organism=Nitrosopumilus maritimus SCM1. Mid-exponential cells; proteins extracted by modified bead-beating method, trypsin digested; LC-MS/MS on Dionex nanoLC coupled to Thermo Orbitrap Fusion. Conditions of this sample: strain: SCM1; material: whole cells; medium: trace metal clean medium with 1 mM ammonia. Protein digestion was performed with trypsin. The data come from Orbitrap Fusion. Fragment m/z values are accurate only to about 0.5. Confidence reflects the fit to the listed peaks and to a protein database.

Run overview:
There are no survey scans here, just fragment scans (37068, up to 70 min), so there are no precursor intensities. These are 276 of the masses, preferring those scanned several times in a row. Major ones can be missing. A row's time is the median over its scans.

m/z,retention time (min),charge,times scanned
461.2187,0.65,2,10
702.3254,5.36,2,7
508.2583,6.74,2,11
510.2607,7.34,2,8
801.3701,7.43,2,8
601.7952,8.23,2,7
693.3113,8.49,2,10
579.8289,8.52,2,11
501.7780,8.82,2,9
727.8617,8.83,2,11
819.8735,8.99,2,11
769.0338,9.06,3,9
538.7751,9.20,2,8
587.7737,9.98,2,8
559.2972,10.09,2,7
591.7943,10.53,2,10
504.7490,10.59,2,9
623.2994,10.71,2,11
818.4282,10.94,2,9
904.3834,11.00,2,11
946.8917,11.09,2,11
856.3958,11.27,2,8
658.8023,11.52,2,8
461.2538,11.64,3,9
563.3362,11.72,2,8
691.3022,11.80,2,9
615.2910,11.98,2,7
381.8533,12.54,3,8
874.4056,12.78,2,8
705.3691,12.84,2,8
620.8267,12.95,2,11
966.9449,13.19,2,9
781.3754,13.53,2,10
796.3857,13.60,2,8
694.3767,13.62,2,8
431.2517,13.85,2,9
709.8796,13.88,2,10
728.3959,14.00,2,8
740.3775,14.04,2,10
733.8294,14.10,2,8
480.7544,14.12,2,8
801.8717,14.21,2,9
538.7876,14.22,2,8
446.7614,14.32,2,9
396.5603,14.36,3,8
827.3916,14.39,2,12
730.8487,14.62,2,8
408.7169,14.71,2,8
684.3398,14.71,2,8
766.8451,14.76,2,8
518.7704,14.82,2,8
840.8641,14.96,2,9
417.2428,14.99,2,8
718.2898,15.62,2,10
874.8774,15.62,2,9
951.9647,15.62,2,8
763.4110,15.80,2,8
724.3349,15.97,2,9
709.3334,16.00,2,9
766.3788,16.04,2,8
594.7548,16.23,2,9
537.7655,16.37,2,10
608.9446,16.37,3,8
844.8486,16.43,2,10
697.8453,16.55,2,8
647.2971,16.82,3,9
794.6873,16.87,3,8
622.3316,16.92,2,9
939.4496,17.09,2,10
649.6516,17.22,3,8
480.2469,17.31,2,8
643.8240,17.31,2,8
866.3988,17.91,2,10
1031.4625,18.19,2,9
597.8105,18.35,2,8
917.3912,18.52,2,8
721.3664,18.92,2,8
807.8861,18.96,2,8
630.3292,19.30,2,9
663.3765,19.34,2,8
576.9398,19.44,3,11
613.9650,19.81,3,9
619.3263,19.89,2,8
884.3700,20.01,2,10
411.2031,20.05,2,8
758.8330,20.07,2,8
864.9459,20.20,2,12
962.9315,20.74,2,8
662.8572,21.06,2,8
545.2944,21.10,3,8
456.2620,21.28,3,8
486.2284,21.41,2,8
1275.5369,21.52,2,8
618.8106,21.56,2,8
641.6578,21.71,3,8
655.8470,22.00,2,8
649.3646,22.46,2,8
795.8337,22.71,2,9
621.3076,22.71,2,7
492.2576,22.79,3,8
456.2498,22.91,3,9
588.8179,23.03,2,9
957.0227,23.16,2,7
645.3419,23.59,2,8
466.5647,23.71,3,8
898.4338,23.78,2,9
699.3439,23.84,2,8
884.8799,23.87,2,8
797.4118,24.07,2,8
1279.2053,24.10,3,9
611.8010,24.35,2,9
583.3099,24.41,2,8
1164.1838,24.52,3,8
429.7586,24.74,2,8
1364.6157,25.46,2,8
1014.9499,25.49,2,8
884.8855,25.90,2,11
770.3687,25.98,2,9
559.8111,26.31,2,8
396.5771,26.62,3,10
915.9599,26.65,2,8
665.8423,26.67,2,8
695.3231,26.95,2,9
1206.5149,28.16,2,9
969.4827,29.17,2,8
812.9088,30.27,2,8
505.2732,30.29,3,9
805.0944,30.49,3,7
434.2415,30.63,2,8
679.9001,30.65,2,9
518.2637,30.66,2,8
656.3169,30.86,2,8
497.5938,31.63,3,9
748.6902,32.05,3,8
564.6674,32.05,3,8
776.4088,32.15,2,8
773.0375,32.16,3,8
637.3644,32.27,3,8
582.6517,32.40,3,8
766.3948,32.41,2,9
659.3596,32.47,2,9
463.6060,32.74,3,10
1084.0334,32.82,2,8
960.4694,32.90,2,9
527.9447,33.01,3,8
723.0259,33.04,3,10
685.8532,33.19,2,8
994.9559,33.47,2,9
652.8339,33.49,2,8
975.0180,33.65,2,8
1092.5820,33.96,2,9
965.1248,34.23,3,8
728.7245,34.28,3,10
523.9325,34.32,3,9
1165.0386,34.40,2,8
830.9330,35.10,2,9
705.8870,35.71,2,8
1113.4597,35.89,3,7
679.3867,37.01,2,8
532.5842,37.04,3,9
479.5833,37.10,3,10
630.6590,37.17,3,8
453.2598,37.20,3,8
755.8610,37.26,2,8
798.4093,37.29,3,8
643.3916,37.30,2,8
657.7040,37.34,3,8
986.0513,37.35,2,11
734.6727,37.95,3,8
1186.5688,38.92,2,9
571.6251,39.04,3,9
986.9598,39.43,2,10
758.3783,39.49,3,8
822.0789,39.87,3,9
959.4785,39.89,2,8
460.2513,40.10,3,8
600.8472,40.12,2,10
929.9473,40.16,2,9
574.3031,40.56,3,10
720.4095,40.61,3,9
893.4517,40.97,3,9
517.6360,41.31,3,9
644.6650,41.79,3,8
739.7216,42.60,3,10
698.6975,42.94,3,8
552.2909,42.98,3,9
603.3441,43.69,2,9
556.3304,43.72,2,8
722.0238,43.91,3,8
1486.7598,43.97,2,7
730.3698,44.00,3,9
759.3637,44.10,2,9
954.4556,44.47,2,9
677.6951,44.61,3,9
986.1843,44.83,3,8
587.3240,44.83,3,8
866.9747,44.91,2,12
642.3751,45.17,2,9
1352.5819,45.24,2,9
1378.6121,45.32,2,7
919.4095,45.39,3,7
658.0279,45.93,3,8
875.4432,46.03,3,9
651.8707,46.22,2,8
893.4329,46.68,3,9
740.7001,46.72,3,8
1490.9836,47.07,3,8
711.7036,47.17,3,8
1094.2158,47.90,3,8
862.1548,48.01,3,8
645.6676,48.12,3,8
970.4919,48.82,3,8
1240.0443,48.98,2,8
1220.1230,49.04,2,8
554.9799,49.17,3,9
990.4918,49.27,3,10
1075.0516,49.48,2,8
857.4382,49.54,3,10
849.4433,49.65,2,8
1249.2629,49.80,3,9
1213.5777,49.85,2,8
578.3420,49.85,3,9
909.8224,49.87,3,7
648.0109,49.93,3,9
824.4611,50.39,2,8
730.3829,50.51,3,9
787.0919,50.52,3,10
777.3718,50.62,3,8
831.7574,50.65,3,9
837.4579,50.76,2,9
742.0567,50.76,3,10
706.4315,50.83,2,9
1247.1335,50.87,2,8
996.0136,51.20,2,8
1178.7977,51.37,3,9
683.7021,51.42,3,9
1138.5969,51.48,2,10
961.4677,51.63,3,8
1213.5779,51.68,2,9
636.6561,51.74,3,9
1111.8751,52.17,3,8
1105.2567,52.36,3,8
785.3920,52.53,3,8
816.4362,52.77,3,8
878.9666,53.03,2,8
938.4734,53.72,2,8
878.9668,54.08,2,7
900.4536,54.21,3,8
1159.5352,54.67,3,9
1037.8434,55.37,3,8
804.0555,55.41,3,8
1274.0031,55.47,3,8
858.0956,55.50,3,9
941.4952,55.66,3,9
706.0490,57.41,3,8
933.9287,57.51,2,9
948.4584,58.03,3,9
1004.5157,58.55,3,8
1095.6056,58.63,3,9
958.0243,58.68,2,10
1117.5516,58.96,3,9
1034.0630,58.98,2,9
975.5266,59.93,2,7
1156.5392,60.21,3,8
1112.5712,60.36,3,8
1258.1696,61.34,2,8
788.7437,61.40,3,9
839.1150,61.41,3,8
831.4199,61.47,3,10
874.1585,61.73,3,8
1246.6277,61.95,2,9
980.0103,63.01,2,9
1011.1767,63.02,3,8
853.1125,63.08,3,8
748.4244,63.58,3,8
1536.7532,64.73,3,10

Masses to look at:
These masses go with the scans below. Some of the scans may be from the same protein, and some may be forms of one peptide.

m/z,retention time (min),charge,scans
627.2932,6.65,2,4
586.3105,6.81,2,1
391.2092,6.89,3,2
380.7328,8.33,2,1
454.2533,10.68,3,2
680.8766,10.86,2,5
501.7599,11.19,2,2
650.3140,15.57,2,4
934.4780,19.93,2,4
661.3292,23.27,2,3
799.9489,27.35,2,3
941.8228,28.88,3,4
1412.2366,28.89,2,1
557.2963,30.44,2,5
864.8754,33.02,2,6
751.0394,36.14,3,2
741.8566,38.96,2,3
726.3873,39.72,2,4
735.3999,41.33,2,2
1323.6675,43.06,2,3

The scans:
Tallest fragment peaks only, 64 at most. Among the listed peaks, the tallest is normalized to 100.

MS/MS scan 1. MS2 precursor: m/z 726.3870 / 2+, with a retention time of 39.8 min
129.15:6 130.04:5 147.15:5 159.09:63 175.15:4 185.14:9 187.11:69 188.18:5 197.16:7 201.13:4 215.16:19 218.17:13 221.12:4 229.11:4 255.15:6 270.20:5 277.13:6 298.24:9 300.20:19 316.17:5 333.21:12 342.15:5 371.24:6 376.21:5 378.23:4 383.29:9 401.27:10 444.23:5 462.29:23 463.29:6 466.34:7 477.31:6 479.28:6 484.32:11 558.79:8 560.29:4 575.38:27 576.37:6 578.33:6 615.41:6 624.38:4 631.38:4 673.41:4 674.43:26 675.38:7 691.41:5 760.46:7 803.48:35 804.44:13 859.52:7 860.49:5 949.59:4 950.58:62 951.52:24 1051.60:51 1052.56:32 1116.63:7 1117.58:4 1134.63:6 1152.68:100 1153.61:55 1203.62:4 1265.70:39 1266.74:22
Peak labels:
- 147.15: y1 +K
- 218.17: y2 +A
- 333.21: y3 +D
- 462.29: y4 +E
- 575.38: y5 +I
- 674.43: y6 +V
- 803.48: y7 +E
- 950.58: y8 +F
- 1051.60: y9 +T
- 1152.68: y10 +T
- 1265.70: y11 +I
- 187.11: b2 +SV
- 300.20: b3 +I
- 401.27: b4 +T
- 129.15: y1-18
- 201.13: y2-17
- 316.17: y3-17
- 444.23: y4-18
- 1134.63: y10-18
- 383.29: b4-18
- 484.32: b5-18
- 631.38: b6-18
- 760.46: b7-18
- 859.52: b8-18
- 159.09: a2
- 463.29: y4 isotope
- 576.37: y5 isotope
- 675.38: y6 isotope
- 804.44: y7 isotope
- 951.52: y8 isotope
- 1052.56: y9 isotope
- 1153.61: y10 isotope
- 1266.74: y11 isotope
Rank 1: SVITTFEVIEDAK
Match probability: 99%

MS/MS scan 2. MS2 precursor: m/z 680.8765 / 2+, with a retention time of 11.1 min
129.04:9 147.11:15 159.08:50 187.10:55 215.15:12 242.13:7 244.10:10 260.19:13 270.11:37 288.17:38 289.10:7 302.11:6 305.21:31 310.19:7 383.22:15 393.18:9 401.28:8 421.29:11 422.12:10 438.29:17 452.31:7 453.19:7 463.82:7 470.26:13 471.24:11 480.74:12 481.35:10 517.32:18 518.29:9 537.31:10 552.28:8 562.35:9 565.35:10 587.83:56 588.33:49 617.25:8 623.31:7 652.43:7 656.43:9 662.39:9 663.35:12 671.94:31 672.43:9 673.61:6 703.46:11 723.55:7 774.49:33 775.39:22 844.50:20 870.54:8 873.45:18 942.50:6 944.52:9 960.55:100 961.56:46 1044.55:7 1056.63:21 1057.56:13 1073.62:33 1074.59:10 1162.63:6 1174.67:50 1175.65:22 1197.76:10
Peak labels:
- 147.11: y1 +K
- 305.21: y3 +GT
- 517.32: y5 +PD
- 774.49: y7 +TR
- 873.45: y8 +V
- 960.55: y9 +S
- 480.74: y9(2+)
- 1073.62: y10 +I
- 537.31: y10(2+)
- 1174.67: y11 +T
- 587.83: y11(2+)
- 187.10: b2 +SV
- 288.17: b3 +T
- 401.28: b4 +I
- 844.50: b8
- 1056.63: b10 +PD
- 129.04: y1-18
- 656.43: y6-17
- 942.50: y9-18
- 270.11: b3-18
- 383.22: b4-18
- 470.26: b5-18
- 159.08: a2
- 260.19: a3
- 671.94: parent-18(2+)
- 961.56: y9 isotope
- 1057.56: b10 isotope
- 1074.59: y10 isotope
- 1175.65: y11 isotope
Rank 1: SVTISVTRPDGTK
Match probability: 99%

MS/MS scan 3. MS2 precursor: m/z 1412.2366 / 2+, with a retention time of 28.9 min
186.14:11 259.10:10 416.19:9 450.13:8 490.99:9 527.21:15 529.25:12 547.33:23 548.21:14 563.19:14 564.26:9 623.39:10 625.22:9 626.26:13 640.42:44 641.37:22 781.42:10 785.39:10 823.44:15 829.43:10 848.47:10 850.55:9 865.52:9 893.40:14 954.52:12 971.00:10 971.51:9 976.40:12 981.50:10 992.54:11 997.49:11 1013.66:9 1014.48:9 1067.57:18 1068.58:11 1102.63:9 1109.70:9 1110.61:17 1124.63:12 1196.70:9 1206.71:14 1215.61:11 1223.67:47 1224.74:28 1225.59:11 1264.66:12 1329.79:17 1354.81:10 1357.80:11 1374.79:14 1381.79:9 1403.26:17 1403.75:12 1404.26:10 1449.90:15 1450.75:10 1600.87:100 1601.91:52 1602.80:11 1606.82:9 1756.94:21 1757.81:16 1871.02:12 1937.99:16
Peak labels:
- 848.47: y10
- 1374.79: y16
- 1600.87: y18 +PE
- 850.55: y19(2+) +V
- 1756.94: y20 +G
- 1354.81: y29(2+)
- 416.19: b4
- 641.37: b6 +KP
- 954.52: b9 +LSI
- 1067.57: b10 +I
- 1124.63: b11 +G
- 1223.67: b12 +V
- 1449.90: b14 +PE
- 1357.80: y16-17
- 527.21: b5-17
- 623.39: b6-18
- 823.44: b8-18
- 1206.71: b12-17
- 1403.26: parent-18(2+)
- 1068.58: b10 isotope
- 1224.74: b12 isotope
- 1450.75: b14 isotope
- 1601.91: y18 isotope
- 1757.81: y20 isotope
Rank 1: DENGKPLSIIGVPEGVNQGAAGGTGSVTAK
Match probability: 90%

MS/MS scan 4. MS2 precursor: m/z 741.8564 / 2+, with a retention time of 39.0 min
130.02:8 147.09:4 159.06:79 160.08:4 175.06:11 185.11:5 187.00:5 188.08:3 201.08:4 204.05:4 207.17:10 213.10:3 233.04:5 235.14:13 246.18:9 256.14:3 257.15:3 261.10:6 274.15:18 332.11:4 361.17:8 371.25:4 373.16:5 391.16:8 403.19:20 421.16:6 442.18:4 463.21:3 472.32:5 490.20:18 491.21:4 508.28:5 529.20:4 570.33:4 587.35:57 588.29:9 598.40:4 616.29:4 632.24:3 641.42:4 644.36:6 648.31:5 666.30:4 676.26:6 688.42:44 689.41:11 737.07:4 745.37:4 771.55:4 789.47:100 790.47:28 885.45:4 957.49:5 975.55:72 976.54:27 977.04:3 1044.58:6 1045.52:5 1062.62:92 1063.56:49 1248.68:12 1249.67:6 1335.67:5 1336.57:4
Peak labels:
- 175.06: y1 +R
- 391.16: y3 +SE
- 587.35: y5 +PV
- 688.42: y6 +T
- 789.47: y7 +T
- 975.55: y8 +W
- 1062.62: y9 +S
- 1248.68: y10 +W
- 1335.67: y11 +S
- 235.14: b2 +FS
- 421.16: b3 +W
- 508.28: b4 +S
- 373.16: y3-18
- 472.32: y4-18
- 570.33: y5-17
- 771.55: y7-18
- 957.49: y8-18
- 1044.58: y9-18
- 403.19: b3-18
- 676.26: b5-18
- 207.17: a2
- 666.30: a5
- 490.20: b4-18 or y4
- 159.06: immonium W
- 588.29: y5 isotope
- 689.41: y6 isotope
- 790.47: y7 isotope
- 976.54: y8 isotope
- 1063.56: y9 isotope
- 1249.67: y10 isotope
- 1336.57: y11 isotope
Rank 1: FSWSWTTPVSER
Match probability: 99%

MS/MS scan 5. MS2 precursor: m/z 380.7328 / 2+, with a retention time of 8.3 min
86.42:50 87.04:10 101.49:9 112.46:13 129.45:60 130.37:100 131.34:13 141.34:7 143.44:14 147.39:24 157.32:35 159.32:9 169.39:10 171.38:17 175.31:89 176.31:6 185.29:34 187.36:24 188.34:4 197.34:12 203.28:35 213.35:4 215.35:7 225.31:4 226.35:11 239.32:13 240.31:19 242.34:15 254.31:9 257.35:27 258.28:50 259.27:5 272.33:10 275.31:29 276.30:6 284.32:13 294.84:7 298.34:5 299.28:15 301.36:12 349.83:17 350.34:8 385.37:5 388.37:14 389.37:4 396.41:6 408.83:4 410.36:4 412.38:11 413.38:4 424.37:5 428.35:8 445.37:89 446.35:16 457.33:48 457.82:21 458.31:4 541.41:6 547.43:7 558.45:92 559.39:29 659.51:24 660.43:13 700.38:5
Peak labels:
- 275.31: y2 +QK
- 388.37: y3 +L
- 445.37: y4 +G
- 558.45: y5 +L
- 659.51: y6 +T
- 203.28: b2 +TT
- 257.35: y2-18
- 258.28: y2-17
- 428.35: y4-17
- 541.41: y5-17
- 185.29: b2-18
- 298.34: b3-18
- 175.31: a2
- 389.37: y3 isotope
- 446.35: y4 isotope
- 559.39: y5 isotope
- 660.43: y6 isotope
Rank 1: TTLGLQK
Match probability: 99%

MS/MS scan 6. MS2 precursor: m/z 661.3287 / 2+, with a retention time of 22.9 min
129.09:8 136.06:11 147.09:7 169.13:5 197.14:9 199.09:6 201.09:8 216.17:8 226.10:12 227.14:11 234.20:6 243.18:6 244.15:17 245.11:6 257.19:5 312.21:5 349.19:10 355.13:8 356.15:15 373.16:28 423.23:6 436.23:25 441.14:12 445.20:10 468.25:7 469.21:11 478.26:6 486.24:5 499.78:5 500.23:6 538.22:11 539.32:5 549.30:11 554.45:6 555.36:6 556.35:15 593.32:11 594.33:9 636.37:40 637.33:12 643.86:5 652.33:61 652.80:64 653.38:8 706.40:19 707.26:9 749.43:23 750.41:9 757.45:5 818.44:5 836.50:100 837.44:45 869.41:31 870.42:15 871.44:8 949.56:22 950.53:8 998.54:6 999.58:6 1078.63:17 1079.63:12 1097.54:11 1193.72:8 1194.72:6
Peak labels:
- 147.09: y1 +K
- 349.19: y3 +SD
- 436.23: y4 +S
- 549.30: y5 +L
- 636.37: y6 +S
- 749.43: y7 +L
- 836.50: y8 +S
- 949.56: y9 +I
- 1078.63: y10 +E
- 1193.72: y11 +D
- 244.15: b2 +QD
- 373.16: b3 +E
- 486.24: b4 +I
- 129.09: y1-18
- 818.44: y8-18
- 226.10: b2-18
- 355.13: b3-18
- 356.15: b3-17
- 468.25: b4-18
- 469.21: b4-17
- 556.35: b5-17
- 869.41: b8-17
- 216.17: a2
- 652.80: parent-18(2+)
- 637.33: y6 isotope
- 750.41: y7 isotope
- 837.44: y8 isotope
- 870.42: b8-17 isotope
- 950.53: y9 isotope
- 1079.63: y10 isotope
- 1194.72: y11 isotope
Rank 1: QDEISLSLSSDK
Match probability: 99%

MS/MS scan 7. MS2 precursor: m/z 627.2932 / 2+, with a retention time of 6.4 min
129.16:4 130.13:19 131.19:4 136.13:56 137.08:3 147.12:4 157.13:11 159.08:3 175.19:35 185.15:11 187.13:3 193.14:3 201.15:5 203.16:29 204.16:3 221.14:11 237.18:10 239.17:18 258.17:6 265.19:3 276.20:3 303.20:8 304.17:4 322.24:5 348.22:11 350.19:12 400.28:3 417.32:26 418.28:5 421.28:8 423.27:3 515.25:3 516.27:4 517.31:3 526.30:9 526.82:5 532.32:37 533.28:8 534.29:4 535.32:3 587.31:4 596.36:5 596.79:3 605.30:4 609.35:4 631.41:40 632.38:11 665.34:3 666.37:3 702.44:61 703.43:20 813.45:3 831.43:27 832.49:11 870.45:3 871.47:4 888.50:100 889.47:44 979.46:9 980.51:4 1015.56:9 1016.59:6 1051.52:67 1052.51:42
Peak labels:
- 303.20: y2 +QR
- 417.32: y3 +N
- 532.32: y4 +D
- 631.41: y5 +V
- 702.44: y6 +A
- 831.43: y7 +E
- 888.50: y8 +G
- 1051.52: y9 +Y
- 526.30: y9(2+)
- 203.16: b2 +TT
- 423.27: b4 +YG
- 157.13: y1-18
- 400.28: y3-17
- 515.25: y4-17
- 813.45: y7-18
- 870.45: y8-18
- 871.47: y8-17
- 185.15: b2-18
- 348.22: b3-18
- 605.30: b6-18
- 175.19: y1 or a2
- 136.13: immonium Y
- 418.28: y3 isotope
- 533.28: y4 isotope
- 632.38: y5 isotope
- 703.43: y6 isotope
- 832.49: y7 isotope
- 889.47: y8 isotope
- 1052.51: y9 isotope
Rank 1: TTYGEAVDNQR
Match probability: 99%

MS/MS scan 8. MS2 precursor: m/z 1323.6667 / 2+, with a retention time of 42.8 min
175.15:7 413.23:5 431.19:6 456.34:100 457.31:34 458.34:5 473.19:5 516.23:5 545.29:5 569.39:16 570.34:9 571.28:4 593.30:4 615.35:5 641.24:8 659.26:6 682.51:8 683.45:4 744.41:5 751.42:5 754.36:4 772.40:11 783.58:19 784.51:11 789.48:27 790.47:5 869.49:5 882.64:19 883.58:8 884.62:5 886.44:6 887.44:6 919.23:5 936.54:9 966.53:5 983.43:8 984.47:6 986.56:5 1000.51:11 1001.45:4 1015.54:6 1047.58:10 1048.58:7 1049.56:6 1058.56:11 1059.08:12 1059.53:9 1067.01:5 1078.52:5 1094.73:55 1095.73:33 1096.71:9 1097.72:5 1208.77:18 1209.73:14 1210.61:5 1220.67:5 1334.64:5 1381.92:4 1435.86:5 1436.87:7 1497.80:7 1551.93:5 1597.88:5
Peak labels:
- 593.30: y5
- 789.48: y7 +PV
- 936.54: y8 +F
- 1220.67: y11 +GNL
- 1334.64: y12 +N
- 1497.80: y13 +Y
- 1597.88: b15
- 772.40: y7-17
- 431.19: b4-18
- 545.29: b5-18
- 751.42: a7
- 790.47: y7 isotope
Rank 1: FTVTNSEGTIVYNGNLFPVNGQFK
Match probability: 90%

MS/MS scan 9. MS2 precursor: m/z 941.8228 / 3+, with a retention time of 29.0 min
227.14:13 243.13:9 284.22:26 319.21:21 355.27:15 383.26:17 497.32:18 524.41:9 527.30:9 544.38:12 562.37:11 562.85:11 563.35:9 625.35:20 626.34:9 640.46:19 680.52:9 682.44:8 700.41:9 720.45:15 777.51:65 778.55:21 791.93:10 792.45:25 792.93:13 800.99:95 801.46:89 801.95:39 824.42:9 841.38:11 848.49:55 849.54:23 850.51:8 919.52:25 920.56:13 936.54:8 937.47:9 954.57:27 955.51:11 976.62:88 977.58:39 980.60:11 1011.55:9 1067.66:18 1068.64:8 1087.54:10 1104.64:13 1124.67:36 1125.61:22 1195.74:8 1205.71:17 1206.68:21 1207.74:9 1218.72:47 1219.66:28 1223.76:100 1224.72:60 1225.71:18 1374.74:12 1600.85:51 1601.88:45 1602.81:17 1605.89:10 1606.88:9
The same neutral mass as scan 3, in a different charge state and at about the same time. Recurring here: that scan's b9, b10, b11, b12, y10, y16 and y18.
Peak labels:
- 319.21: y3 +TAK
- 562.37: y6 +GSV
- 720.45: y8 +GT
- 777.51: y9 +G
- 848.49: y10 +A
- 919.52: y11 +A
- 976.62: y12 +G
- 1104.64: y13 +Q
- 1218.72: y14 +N
- 1374.74: y16 +GV
- 1600.85: y18 +PE
- 800.99: y18(2+)
- 841.38: b8
- 954.57: b9 +I
- 1067.66: b10 +I
- 1124.67: b11 +G
- 562.85: b11(2+)
- 1223.76: b12 +V
- 1605.89: b16
- 791.93: y18-18(2+)
- 227.14: b2-18
- 527.30: b5-17
- 824.42: b8-17
- 936.54: b9-18
- 937.47: b9-17
- 1205.71: b12-18
- 1206.68: b12-17
- 544.38: b5 or y6-18
- 1195.74: a12 or y26-18(2+)
- 778.55: y9 isotope
- 849.54: y10 isotope
- 920.56: y11 isotope
- 955.51: b9 isotope
- 977.58: y12 isotope
- 1068.64: b10 isotope
- 1125.61: b11 isotope
- 1207.74: b12-17 isotope
- 1219.66: y14 isotope
- 1224.72: b12 isotope
- 1601.88: y18 isotope
- 1606.88: b16 isotope
Rank 1: DENGKPLSIIGVPEGVNQGAAGGTGSVTAK
Match probability: 99%

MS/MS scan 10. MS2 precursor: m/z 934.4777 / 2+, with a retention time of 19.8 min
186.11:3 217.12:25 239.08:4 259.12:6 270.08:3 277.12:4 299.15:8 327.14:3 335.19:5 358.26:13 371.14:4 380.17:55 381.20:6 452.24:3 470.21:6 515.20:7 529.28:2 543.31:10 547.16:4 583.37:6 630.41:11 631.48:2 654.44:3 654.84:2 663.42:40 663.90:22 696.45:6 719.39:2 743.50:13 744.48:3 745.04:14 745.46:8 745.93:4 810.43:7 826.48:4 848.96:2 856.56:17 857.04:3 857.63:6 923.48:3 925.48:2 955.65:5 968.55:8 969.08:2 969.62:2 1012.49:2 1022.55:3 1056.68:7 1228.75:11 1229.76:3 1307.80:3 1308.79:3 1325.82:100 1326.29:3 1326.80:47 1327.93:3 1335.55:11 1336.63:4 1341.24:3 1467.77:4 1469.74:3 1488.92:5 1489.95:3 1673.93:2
Peak labels:
- 358.26: y3 +PNK
- 630.41: y6 +SGK
- 743.50: y7 +I
- 856.56: y8 +I
- 955.65: y9 +V
- 1056.68: y10 +T
- 1228.75: y12 +GD
- 1325.82: y13 +P
- 663.42: y13(2+)
- 1488.92: y14 +Y
- 745.04: y14(2+)
- 826.48: y15(2+) +Y
- 217.12: b2 +SE
- 380.17: b3 +Y
- 1012.49: b9
- 1308.79: y13-17
- 515.20: a4
- 543.31: b4 or y5
- 925.48: parent-18(2+)
- 381.20: b3 isotope
- 631.48: y6 isotope
- 744.48: y7 isotope
- 1229.76: y12 isotope
- 1489.95: y14 isotope
Rank 1: SEYYPGDTVIISGKPNK
Match probability: 99%

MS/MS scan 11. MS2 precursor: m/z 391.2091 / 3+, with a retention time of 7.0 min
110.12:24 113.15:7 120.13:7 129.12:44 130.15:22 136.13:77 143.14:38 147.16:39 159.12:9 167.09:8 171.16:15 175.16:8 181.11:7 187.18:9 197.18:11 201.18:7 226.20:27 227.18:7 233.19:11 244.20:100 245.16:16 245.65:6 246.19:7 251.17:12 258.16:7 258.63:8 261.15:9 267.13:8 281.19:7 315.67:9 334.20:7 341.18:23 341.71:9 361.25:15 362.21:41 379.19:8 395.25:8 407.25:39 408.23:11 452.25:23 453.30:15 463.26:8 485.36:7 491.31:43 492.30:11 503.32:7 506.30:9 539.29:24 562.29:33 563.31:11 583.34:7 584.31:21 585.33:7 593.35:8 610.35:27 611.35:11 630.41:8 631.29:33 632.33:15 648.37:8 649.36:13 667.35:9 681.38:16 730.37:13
Peak labels:
- 147.16: y1 +K
- 244.20: y2 +P
- 407.25: y3 +Y
- 506.30: y4 +V
- 593.35: y5 +S
- 379.19: b3 +QIH
- 129.12: y1-18
- 226.20: y2-18
- 361.25: b3-18
- 362.21: b3-17
- 281.19: b5-18(2+)
- 648.37: b6-18
- 110.12: immonium H
- 136.13: immonium Y
- 408.23: y3 isotope
Rank 1: QIHEASVYPK
Match probability: 99%

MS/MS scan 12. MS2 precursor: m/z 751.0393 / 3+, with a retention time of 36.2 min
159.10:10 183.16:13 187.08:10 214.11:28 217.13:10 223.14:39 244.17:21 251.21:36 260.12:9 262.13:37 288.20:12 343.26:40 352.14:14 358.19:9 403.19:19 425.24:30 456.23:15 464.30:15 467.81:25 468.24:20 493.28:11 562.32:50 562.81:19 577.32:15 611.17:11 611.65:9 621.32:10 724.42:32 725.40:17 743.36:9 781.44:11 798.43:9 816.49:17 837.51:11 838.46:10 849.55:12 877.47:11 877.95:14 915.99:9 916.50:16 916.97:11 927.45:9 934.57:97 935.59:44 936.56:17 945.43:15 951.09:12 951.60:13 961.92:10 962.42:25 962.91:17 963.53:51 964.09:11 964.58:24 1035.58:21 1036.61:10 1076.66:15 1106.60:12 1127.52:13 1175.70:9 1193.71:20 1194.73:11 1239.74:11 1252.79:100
Peak labels:
- 262.13: y2 +DK
- 464.30: y4 +TT
- 577.32: y5 +I
- 724.42: y6 +F
- 837.51: y7 +L
- 934.57: y8 +P
- 467.81: y8(2+)
- 1035.58: y9 +T
- 1106.60: y10 +A
- 1193.71: y11 +S
- 1076.66: y20(2+)
- 187.08: b2 +VS
- 288.20: b3 +T
- 403.19: b4 +D
- 743.36: b7 +PEN
- 945.43: b9 +DS
- 244.17: y2-18
- 1175.70: y11-18
- 915.99: y17-18(2+)
- 927.45: b9-18
- 1127.52: b11-18
- 159.10: a2
- 260.12: a3
- 725.40: y6 isotope
- 935.59: y8 isotope
- 1036.61: y9 isotope
- 1194.73: y11 isotope
Rank 1: VSTDPENDSLSATPLFITTDK
Match probability: 99%

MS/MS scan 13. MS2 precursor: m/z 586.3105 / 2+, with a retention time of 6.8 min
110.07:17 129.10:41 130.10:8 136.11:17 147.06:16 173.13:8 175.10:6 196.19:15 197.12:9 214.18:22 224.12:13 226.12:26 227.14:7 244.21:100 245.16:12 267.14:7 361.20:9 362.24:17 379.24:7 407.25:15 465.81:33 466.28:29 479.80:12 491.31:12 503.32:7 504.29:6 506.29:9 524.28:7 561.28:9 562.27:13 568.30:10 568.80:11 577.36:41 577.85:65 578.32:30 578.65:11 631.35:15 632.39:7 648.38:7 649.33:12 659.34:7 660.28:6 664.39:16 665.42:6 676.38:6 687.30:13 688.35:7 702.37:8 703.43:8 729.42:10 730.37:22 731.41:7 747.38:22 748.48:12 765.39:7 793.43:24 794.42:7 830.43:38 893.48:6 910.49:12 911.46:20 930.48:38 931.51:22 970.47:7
Same neutral mass as scan 11, in a different charge state and at about the same time. The peaks in common include that scan's b3, y1, y2, y3 and y4.
Peak labels:
- 147.06: y1 +K
- 244.21: y2 +P
- 407.25: y3 +Y
- 506.29: y4 +V
- 664.39: y6 +AS
- 793.43: y7 +E
- 930.48: y8 +H
- 465.81: y8(2+)
- 379.24: b3 +QIH
- 765.39: b7
- 129.10: y1-18
- 226.12: y2-18
- 224.12: b2-18
- 361.20: b3-18
- 362.24: b3-17
- 491.31: b4-17
- 561.28: b5-18
- 562.27: b5-17
- 648.38: b6-18
- 649.33: b6-17
- 747.38: b7-18
- 910.49: b8-18
- 911.46: b8-17
- 214.18: a2
- 577.36: parent-18(2+)
- 110.07: immonium H
- 136.11: immonium Y
- 665.42: y6 isotope
- 748.48: b7-18 isotope
- 794.42: y7 isotope
- 931.51: y8 isotope
Rank 1: QIHEASVYPK
Match probability: 99%

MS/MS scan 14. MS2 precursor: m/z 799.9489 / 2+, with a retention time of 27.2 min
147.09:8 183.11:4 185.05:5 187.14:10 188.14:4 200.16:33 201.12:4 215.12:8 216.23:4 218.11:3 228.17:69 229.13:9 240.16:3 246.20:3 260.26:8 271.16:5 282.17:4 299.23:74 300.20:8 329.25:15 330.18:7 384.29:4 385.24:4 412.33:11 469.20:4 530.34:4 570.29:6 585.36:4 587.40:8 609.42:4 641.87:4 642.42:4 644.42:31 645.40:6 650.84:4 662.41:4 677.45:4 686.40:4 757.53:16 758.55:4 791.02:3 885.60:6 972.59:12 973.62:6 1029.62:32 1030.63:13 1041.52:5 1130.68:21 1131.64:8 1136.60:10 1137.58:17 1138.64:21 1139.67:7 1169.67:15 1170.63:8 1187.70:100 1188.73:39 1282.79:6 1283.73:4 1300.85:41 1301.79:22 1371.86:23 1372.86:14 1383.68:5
Peak labels:
- 147.09: y1 +K
- 260.26: y2 +L
- 530.34: y5 +GNV
- 587.40: y6 +G
- 644.42: y7 +G
- 757.53: y8 +L
- 885.60: y9 +Q
- 972.59: y10 +S
- 1029.62: y11 +G
- 1130.68: y12 +T
- 1187.70: y13 +G
- 1300.85: y14 +L
- 650.84: y14(2+)
- 1371.86: y15 +A
- 228.17: b2 +NL
- 299.23: b3 +A
- 412.33: b4 +L
- 469.20: b5 +G
- 1169.67: y13-18
- 1282.79: y14-18
- 677.45: y15-18(2+)
- 282.17: b3-17
- 609.42: b7-18
- 200.16: a2
- 271.16: a3
- 384.29: a4
- 791.02: parent-18(2+)
- 645.40: y7 isotope
- 758.55: y8 isotope
- 973.62: y10 isotope
- 1030.63: y11 isotope
- 1131.64: y12 isotope
- 1188.73: y13 isotope
- 1301.79: y14 isotope
- 1372.86: y15 isotope
Rank 1: NLALGTGSQLGGGNVLK
Match probability: 99%

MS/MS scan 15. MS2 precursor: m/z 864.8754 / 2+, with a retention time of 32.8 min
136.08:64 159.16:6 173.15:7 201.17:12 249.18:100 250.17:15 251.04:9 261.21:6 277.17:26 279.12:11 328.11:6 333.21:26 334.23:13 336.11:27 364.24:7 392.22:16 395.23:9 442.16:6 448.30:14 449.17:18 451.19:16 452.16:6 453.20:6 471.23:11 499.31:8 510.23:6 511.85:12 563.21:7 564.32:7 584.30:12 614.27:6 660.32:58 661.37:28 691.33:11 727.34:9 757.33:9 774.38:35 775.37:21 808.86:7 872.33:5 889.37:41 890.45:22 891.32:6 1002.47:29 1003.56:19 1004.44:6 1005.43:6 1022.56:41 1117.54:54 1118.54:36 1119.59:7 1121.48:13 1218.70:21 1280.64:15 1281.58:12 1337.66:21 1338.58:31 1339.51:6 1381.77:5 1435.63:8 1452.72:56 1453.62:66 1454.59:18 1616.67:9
Peak labels:
- 333.21: y2 +WK
- 448.30: y3 +D
- 563.21: y4 +D
- 660.32: y5 +P
- 774.38: y6 +N
- 889.37: y7 +D
- 1002.47: y8 +L
- 1117.54: y9 +D
- 1280.64: y10 +Y
- 1337.66: y11 +G
- 1452.72: y12 +D
- 277.17: b2 +IY
- 392.22: b3 +D
- 449.17: b4 +G
- 727.34: b6 +YD
- 1281.58: b11
- 757.33: y6-17
- 872.33: y7-17
- 1435.63: y12-17
- 249.18: a2
- 364.24: a3
- 584.30: a5
- 136.08: immonium Y
- 159.16: immonium W
- 661.37: y5 isotope
- 775.37: y6 isotope
- 890.45: y7 isotope
- 1003.56: y8 isotope
- 1118.54: y9 isotope
Rank 1: IYDGYDLDNPDDWK
Match probability: 99%

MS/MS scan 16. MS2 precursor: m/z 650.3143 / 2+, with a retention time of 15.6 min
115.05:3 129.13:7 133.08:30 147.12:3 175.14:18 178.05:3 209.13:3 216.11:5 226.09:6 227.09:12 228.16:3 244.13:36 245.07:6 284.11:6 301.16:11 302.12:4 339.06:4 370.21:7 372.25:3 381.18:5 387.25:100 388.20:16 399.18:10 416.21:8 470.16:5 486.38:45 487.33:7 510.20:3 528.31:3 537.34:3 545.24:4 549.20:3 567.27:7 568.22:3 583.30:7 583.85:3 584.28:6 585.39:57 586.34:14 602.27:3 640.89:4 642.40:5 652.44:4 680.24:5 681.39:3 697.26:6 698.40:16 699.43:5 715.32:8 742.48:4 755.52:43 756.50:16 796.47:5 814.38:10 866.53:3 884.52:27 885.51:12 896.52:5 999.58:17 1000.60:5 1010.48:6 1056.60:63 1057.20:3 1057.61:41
Peak labels:
- 175.14: y1 +R
- 387.25: y3 +PD
- 486.38: y4 +V
- 585.39: y5 +V
- 698.40: y6 +L
- 755.52: y7 +G
- 884.52: y8 +E
- 999.58: y9 +D
- 1056.60: y10 +G
- 244.13: b2 +DQ
- 301.16: b3 +G
- 416.21: b4 +D
- 545.24: b5 +E
- 602.27: b6 +G
- 715.32: b7 +L
- 814.38: b8 +V
- 1010.48: b10 +VP
- 370.21: y3-17
- 567.27: y5-18
- 866.53: y8-18
- 226.09: b2-18
- 227.09: b2-17
- 284.11: b3-17
- 399.18: b4-17
- 528.31: b5-17
- 697.26: b7-18
- 796.47: b8-18
- 896.52: b9-17
- 216.11: a2
- 487.33: y4 isotope
- 568.22: y5-18 isotope
- 586.34: y5 isotope
- 699.43: y6 isotope
- 756.50: y7 isotope
- 885.51: y8 isotope
- 1000.60: y9 isotope
Rank 1: DQGDEGLVVPDR
Match probability: 99%

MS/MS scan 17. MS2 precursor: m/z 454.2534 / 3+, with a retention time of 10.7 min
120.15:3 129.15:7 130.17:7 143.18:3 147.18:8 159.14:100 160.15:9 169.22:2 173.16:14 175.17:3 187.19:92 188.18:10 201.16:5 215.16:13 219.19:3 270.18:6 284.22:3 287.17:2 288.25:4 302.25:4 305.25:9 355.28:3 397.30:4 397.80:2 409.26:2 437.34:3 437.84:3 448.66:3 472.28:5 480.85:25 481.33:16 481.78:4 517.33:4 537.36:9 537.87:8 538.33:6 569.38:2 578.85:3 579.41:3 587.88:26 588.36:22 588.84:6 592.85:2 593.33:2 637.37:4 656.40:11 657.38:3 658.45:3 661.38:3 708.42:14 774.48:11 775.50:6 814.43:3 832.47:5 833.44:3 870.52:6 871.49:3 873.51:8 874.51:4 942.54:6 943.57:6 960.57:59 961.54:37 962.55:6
Same neutral mass as scan 2, in a different charge state and at about the same time. Recurring here: that scan's y3, y5, y7, y8, y9, y9(2+), y10(2+) and y11(2+).
Peak labels:
- 147.18: y1 +K
- 305.25: y3 +GT
- 517.33: y5 +PD
- 774.48: y7 +TR
- 873.51: y8 +V
- 437.34: y8(2+)
- 960.57: y9 +S
- 480.85: y9(2+)
- 537.36: y10(2+) +I
- 587.88: y11(2+) +T
- 637.37: y12(2+) +V
- 187.19: b2 +SV
- 129.15: y1-18
- 656.40: y6-17
- 942.54: y9-18
- 943.57: y9-17
- 169.22: b2-18
- 270.18: b3-18
- 569.38: b6-18
- 159.14: a2
- 657.38: y6-17 isotope
- 775.50: y7 isotope
- 874.51: y8 isotope
- 961.54: y9 isotope
Rank 1: SVTISVTRPDGTK
Match probability: 99%

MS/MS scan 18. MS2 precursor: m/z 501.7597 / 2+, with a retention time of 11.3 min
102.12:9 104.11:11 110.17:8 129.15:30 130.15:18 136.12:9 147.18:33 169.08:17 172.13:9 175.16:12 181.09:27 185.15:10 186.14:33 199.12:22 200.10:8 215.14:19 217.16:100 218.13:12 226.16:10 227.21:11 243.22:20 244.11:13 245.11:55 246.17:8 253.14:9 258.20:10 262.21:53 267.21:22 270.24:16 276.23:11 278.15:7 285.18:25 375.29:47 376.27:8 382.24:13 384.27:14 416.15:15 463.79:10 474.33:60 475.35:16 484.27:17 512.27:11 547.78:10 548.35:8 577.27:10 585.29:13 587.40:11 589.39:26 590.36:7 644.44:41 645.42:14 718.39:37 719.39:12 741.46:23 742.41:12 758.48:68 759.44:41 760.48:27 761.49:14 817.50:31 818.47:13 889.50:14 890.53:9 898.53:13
Peak labels:
- 147.18: y1 +K
- 262.21: y2 +D
- 375.29: y3 +I
- 474.33: y4 +V
- 587.40: y5 +I
- 644.44: y6 +G
- 758.48: y7 +N
- 245.11: b2 +DE
- 416.15: b4 +NG
- 741.46: b7 +IVI
- 129.15: y1-18
- 227.21: b2-18
- 512.27: b5-17
- 217.16: a2
- 376.27: y3 isotope
- 475.35: y4 isotope
- 645.42: y6 isotope
- 742.41: b7 isotope
- 759.44: y7 isotope
Rank 1: DENGIVIDK
Match probability: 99%

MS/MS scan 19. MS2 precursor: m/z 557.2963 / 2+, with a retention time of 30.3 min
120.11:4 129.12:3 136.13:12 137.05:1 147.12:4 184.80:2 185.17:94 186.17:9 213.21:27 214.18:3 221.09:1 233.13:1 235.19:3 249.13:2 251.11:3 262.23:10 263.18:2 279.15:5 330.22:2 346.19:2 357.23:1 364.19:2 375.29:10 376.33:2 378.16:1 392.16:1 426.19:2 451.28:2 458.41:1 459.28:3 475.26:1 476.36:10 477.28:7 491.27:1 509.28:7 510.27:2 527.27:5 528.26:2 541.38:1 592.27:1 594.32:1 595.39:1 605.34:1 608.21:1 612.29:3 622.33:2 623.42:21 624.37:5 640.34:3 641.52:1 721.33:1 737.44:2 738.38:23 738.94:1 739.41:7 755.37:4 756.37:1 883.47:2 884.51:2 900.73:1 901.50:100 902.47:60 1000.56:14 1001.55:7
Peak labels:
- 147.12: y1 +K
- 262.23: y2 +D
- 375.29: y3 +L
- 476.36: y4 +T
- 623.42: y5 +F
- 738.38: y6 +D
- 901.50: y7 +Y
- 1000.56: y8 +V
- 213.21: b2 +LV
- 739.41: b6
- 129.12: y1-18
- 459.28: y4-17
- 883.47: y7-18
- 185.17: a2
- 120.11: immonium F
- 136.13: immonium Y
- 624.37: y5 isotope
- 902.47: y7 isotope
- 1001.55: y8 isotope
Rank 1: LVYDFTLDK
Match probability: 99%

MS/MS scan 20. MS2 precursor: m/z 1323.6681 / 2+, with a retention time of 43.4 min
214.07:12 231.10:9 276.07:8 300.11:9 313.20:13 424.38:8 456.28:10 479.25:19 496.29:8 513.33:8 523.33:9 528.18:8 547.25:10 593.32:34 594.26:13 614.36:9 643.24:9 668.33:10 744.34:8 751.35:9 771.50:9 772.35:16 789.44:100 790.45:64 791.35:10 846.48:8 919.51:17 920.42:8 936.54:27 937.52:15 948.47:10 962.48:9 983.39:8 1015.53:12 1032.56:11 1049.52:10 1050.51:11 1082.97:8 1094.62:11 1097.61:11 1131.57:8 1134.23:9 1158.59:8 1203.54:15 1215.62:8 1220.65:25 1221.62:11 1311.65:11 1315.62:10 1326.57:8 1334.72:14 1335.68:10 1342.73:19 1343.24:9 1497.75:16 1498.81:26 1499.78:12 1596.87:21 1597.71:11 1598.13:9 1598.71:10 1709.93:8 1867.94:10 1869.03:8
Same precursor as scan 8. Recurring here: that scan's y5, y7, y8, y11, y12 and y13.
Peak labels:
- 479.25: y4
- 593.32: y5 +N
- 789.44: y7 +PV
- 936.54: y8 +F
- 1049.52: y9 +L
- 1220.65: y11 +GN
- 1334.72: y12 +N
- 668.33: y12(2+)
- 1497.75: y13 +Y
- 1596.87: y14 +V
- 1709.93: y15 +I
- 1867.94: y17 +GT
- 1050.51: b10
- 771.50: y7-18
- 772.35: y7-17
- 1203.54: y11-17
- 231.10: b2-18
- 1131.57: b11-18
- 751.35: a7
- 919.51: y8-17 or b9-18
- 1032.56: b10-18 or y9-17
- 594.26: y5 isotope
- 790.45: y7 isotope
- 1221.62: y11 isotope
- 1335.68: y12 isotope
- 1869.03: y17 isotope
Rank 1: FTVTNSEGTIVYNGNLFPVNGQFK
Match probability: 90%

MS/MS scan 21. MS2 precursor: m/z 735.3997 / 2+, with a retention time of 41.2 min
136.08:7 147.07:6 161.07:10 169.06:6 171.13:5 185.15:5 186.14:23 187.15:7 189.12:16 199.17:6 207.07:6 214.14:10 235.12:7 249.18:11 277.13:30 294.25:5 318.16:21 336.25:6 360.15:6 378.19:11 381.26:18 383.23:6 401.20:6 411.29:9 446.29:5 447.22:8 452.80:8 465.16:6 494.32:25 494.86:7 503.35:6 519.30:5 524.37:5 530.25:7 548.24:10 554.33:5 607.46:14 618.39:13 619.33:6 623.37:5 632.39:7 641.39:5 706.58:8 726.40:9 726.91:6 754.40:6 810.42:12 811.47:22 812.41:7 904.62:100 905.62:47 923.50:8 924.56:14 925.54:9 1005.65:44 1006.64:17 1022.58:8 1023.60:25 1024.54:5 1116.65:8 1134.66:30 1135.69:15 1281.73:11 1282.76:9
Peak labels:
- 147.07: y1 +K
- 294.25: y2 +F
- 381.26: y3 +S
- 494.32: y4 +I
- 607.46: y5 +L
- 706.58: y6 +V
- 904.62: y8 +PT
- 452.80: y8(2+)
- 1005.65: y9 +T
- 503.35: y9(2+)
- 1134.66: y10 +E
- 1281.73: y11 +F
- 641.39: y11(2+)
- 189.12: b2 +TS
- 336.25: b3 +F
- 465.16: b4 +E
- 277.13: y2-17
- 1116.65: y10-18
- 632.39: y11-18(2+)
- 171.13: b2-18
- 318.16: b3-18
- 447.22: b4-18
- 548.24: b5-18
- 161.07: a2
- 726.40: parent-18(2+)
- 905.62: y8 isotope
- 1006.64: y9 isotope
- 1135.69: y10 isotope
- 1282.76: y11 isotope
Rank 1: TSFETPTVLISFK
Match probability: 99%

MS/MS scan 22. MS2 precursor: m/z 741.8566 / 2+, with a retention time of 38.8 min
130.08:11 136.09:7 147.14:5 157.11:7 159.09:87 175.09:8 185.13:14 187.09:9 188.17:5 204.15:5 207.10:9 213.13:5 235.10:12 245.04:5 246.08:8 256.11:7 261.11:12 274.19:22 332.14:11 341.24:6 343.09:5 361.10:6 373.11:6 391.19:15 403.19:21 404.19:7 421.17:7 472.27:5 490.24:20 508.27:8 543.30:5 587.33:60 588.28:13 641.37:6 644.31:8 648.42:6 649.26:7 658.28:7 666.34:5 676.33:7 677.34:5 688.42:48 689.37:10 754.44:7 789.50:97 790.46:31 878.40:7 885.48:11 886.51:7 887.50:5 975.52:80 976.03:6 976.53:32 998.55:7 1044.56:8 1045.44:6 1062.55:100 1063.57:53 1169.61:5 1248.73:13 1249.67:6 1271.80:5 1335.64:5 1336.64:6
Same precursor as scan 4 and at about the same time. Shared peaks include that scan's y3, y5, y6, y7, y8, y9, y10 and y11.
Peak labels:
- 175.09: y1 +R
- 391.19: y3 +SE
- 587.33: y5 +PV
- 688.42: y6 +T
- 789.50: y7 +T
- 975.52: y8 +W
- 1062.55: y9 +S
- 1248.73: y10 +W
- 1335.64: y11 +S
- 235.10: b2 +FS
- 421.17: b3 +W
- 508.27: b4 +S
- 157.11: y1-18
- 373.11: y3-18
- 472.27: y4-18
- 1044.56: y9-18
- 403.19: b3-18
- 676.33: b5-18
- 878.40: b7-18
- 207.10: a2
- 666.34: a5
- 490.24: b4-18 or y4
- 159.09: immonium W
- 588.28: y5 isotope
- 689.37: y6 isotope
- 790.46: y7 isotope
- 1063.57: y9 isotope
- 1249.67: y10 isotope
Rank 1: FSWSWTTPVSER
Match probability: 99%

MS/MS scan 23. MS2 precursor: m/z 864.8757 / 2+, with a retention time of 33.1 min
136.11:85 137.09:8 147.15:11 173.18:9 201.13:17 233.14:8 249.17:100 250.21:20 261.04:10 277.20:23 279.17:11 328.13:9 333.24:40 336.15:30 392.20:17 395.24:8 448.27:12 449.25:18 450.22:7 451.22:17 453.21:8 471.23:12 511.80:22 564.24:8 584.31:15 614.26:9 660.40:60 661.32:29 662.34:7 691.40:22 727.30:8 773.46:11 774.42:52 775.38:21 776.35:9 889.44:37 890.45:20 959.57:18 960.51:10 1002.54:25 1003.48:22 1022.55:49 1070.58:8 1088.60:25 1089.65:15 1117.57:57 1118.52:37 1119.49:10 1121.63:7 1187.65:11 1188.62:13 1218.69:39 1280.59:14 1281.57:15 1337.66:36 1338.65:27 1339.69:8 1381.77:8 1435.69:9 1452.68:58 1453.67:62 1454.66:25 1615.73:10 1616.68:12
The same precursor as scan 15 and at about the same time. The peaks in common include scan 15's y5, y6, y7, y8, y9, y10, y11 and y12.
Peak labels:
- 147.15: y1 +K
- 333.24: y2 +W
- 448.27: y3 +D
- 660.40: y5 +PD
- 774.42: y6 +N
- 889.44: y7 +D
- 1002.54: y8 +L
- 1117.57: y9 +D
- 1280.59: y10 +Y
- 1337.66: y11 +G
- 1452.68: y12 +D
- 1615.73: y13 +Y
- 277.20: b2 +IY
- 392.20: b3 +D
- 449.25: b4 +G
- 727.30: b6 +YD
- 1281.57: b11
- 1435.69: y12-17
- 249.17: a2
- 584.31: a5
- 136.11: immonium Y
- 450.22: b4 isotope
- 661.32: y5 isotope
- 775.38: y6 isotope
- 890.45: y7 isotope
- 1118.52: y9 isotope
- 1338.65: y11 isotope
- 1453.67: y12 isotope
- 1616.68: y13 isotope
Rank 1: IYDGYDLDNPDDWK
Match probability: 99%

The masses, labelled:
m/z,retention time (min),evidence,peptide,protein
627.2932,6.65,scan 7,TTYGEAVDNQR,LTD domain-containing protein (A9A383)
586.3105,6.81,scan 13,QIHEASVYPK,LTD domain-containing protein (A9A383)
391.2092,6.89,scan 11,QIHEASVYPK,LTD domain-containing protein (A9A383)
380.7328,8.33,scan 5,TTLGLQK,LTD domain-containing protein (A9A383)
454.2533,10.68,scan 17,SVTISVTRPDGTK,LTD domain-containing protein (A9A383)
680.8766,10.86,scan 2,SVTISVTRPDGTK,LTD domain-containing protein (A9A383)
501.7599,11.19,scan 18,DENGIVIDK,LTD domain-containing protein (A9A383)
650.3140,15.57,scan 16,DQGDEGLVVPDR,LTD domain-containing protein (A9A383)
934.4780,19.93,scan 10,SEYYPGDTVIISGKPNK,LTD domain-containing protein (A9A383)
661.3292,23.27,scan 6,QDEISLSLSSDK,LTD domain-containing protein (A9A383)
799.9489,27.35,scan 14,NLALGTGSQLGGGNVLK,LTD domain-containing protein (A9A383)
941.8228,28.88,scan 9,DENGKPLSIIGVPEGVNQGAAGGTGSVTAK,LTD domain-containing protein (A9A383)
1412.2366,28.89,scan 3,DENGKPLSIIGVPEGVNQGAAGGTGSVTAK,LTD domain-containing protein (A9A383)
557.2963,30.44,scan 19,LVYDFTLDK,LTD domain-containing protein (A9A383)
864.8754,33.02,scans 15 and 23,IYDGYDLDNPDDWK,LTD domain-containing protein (A9A383)
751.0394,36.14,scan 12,VSTDPENDSLSATPLFITTDK,LTD domain-containing protein (A9A383)
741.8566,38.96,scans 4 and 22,FSWSWTTPVSER,LTD domain-containing protein (A9A383)
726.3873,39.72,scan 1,SVITTFEVIEDAK,LTD domain-containing protein (A9A383)
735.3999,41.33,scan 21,TSFETPTVLISFK,LTD domain-containing protein (A9A383)
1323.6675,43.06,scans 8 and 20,FTVTNSEGTIVYNGNLFPVNGQFK,LTD domain-containing protein (A9A383)

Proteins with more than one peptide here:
- Scans 1, 2, 3, 4, 5, 6, 7, 8, 9, 10, 11, 12, 13, 14, 15, 16, 17, 18, 19, 20, 21, 22 and 23: 17 peptides of LTD domain-containing protein (Nmar_0616, A9A383). These scans cover residues 111-119, 136-149, 168-179, 235-241, 314-337, 362-374, 417-433, 500-508, 523-565, 646-681, 718-738, 757-768, 782-791 and 850-866 of its 1096 residues.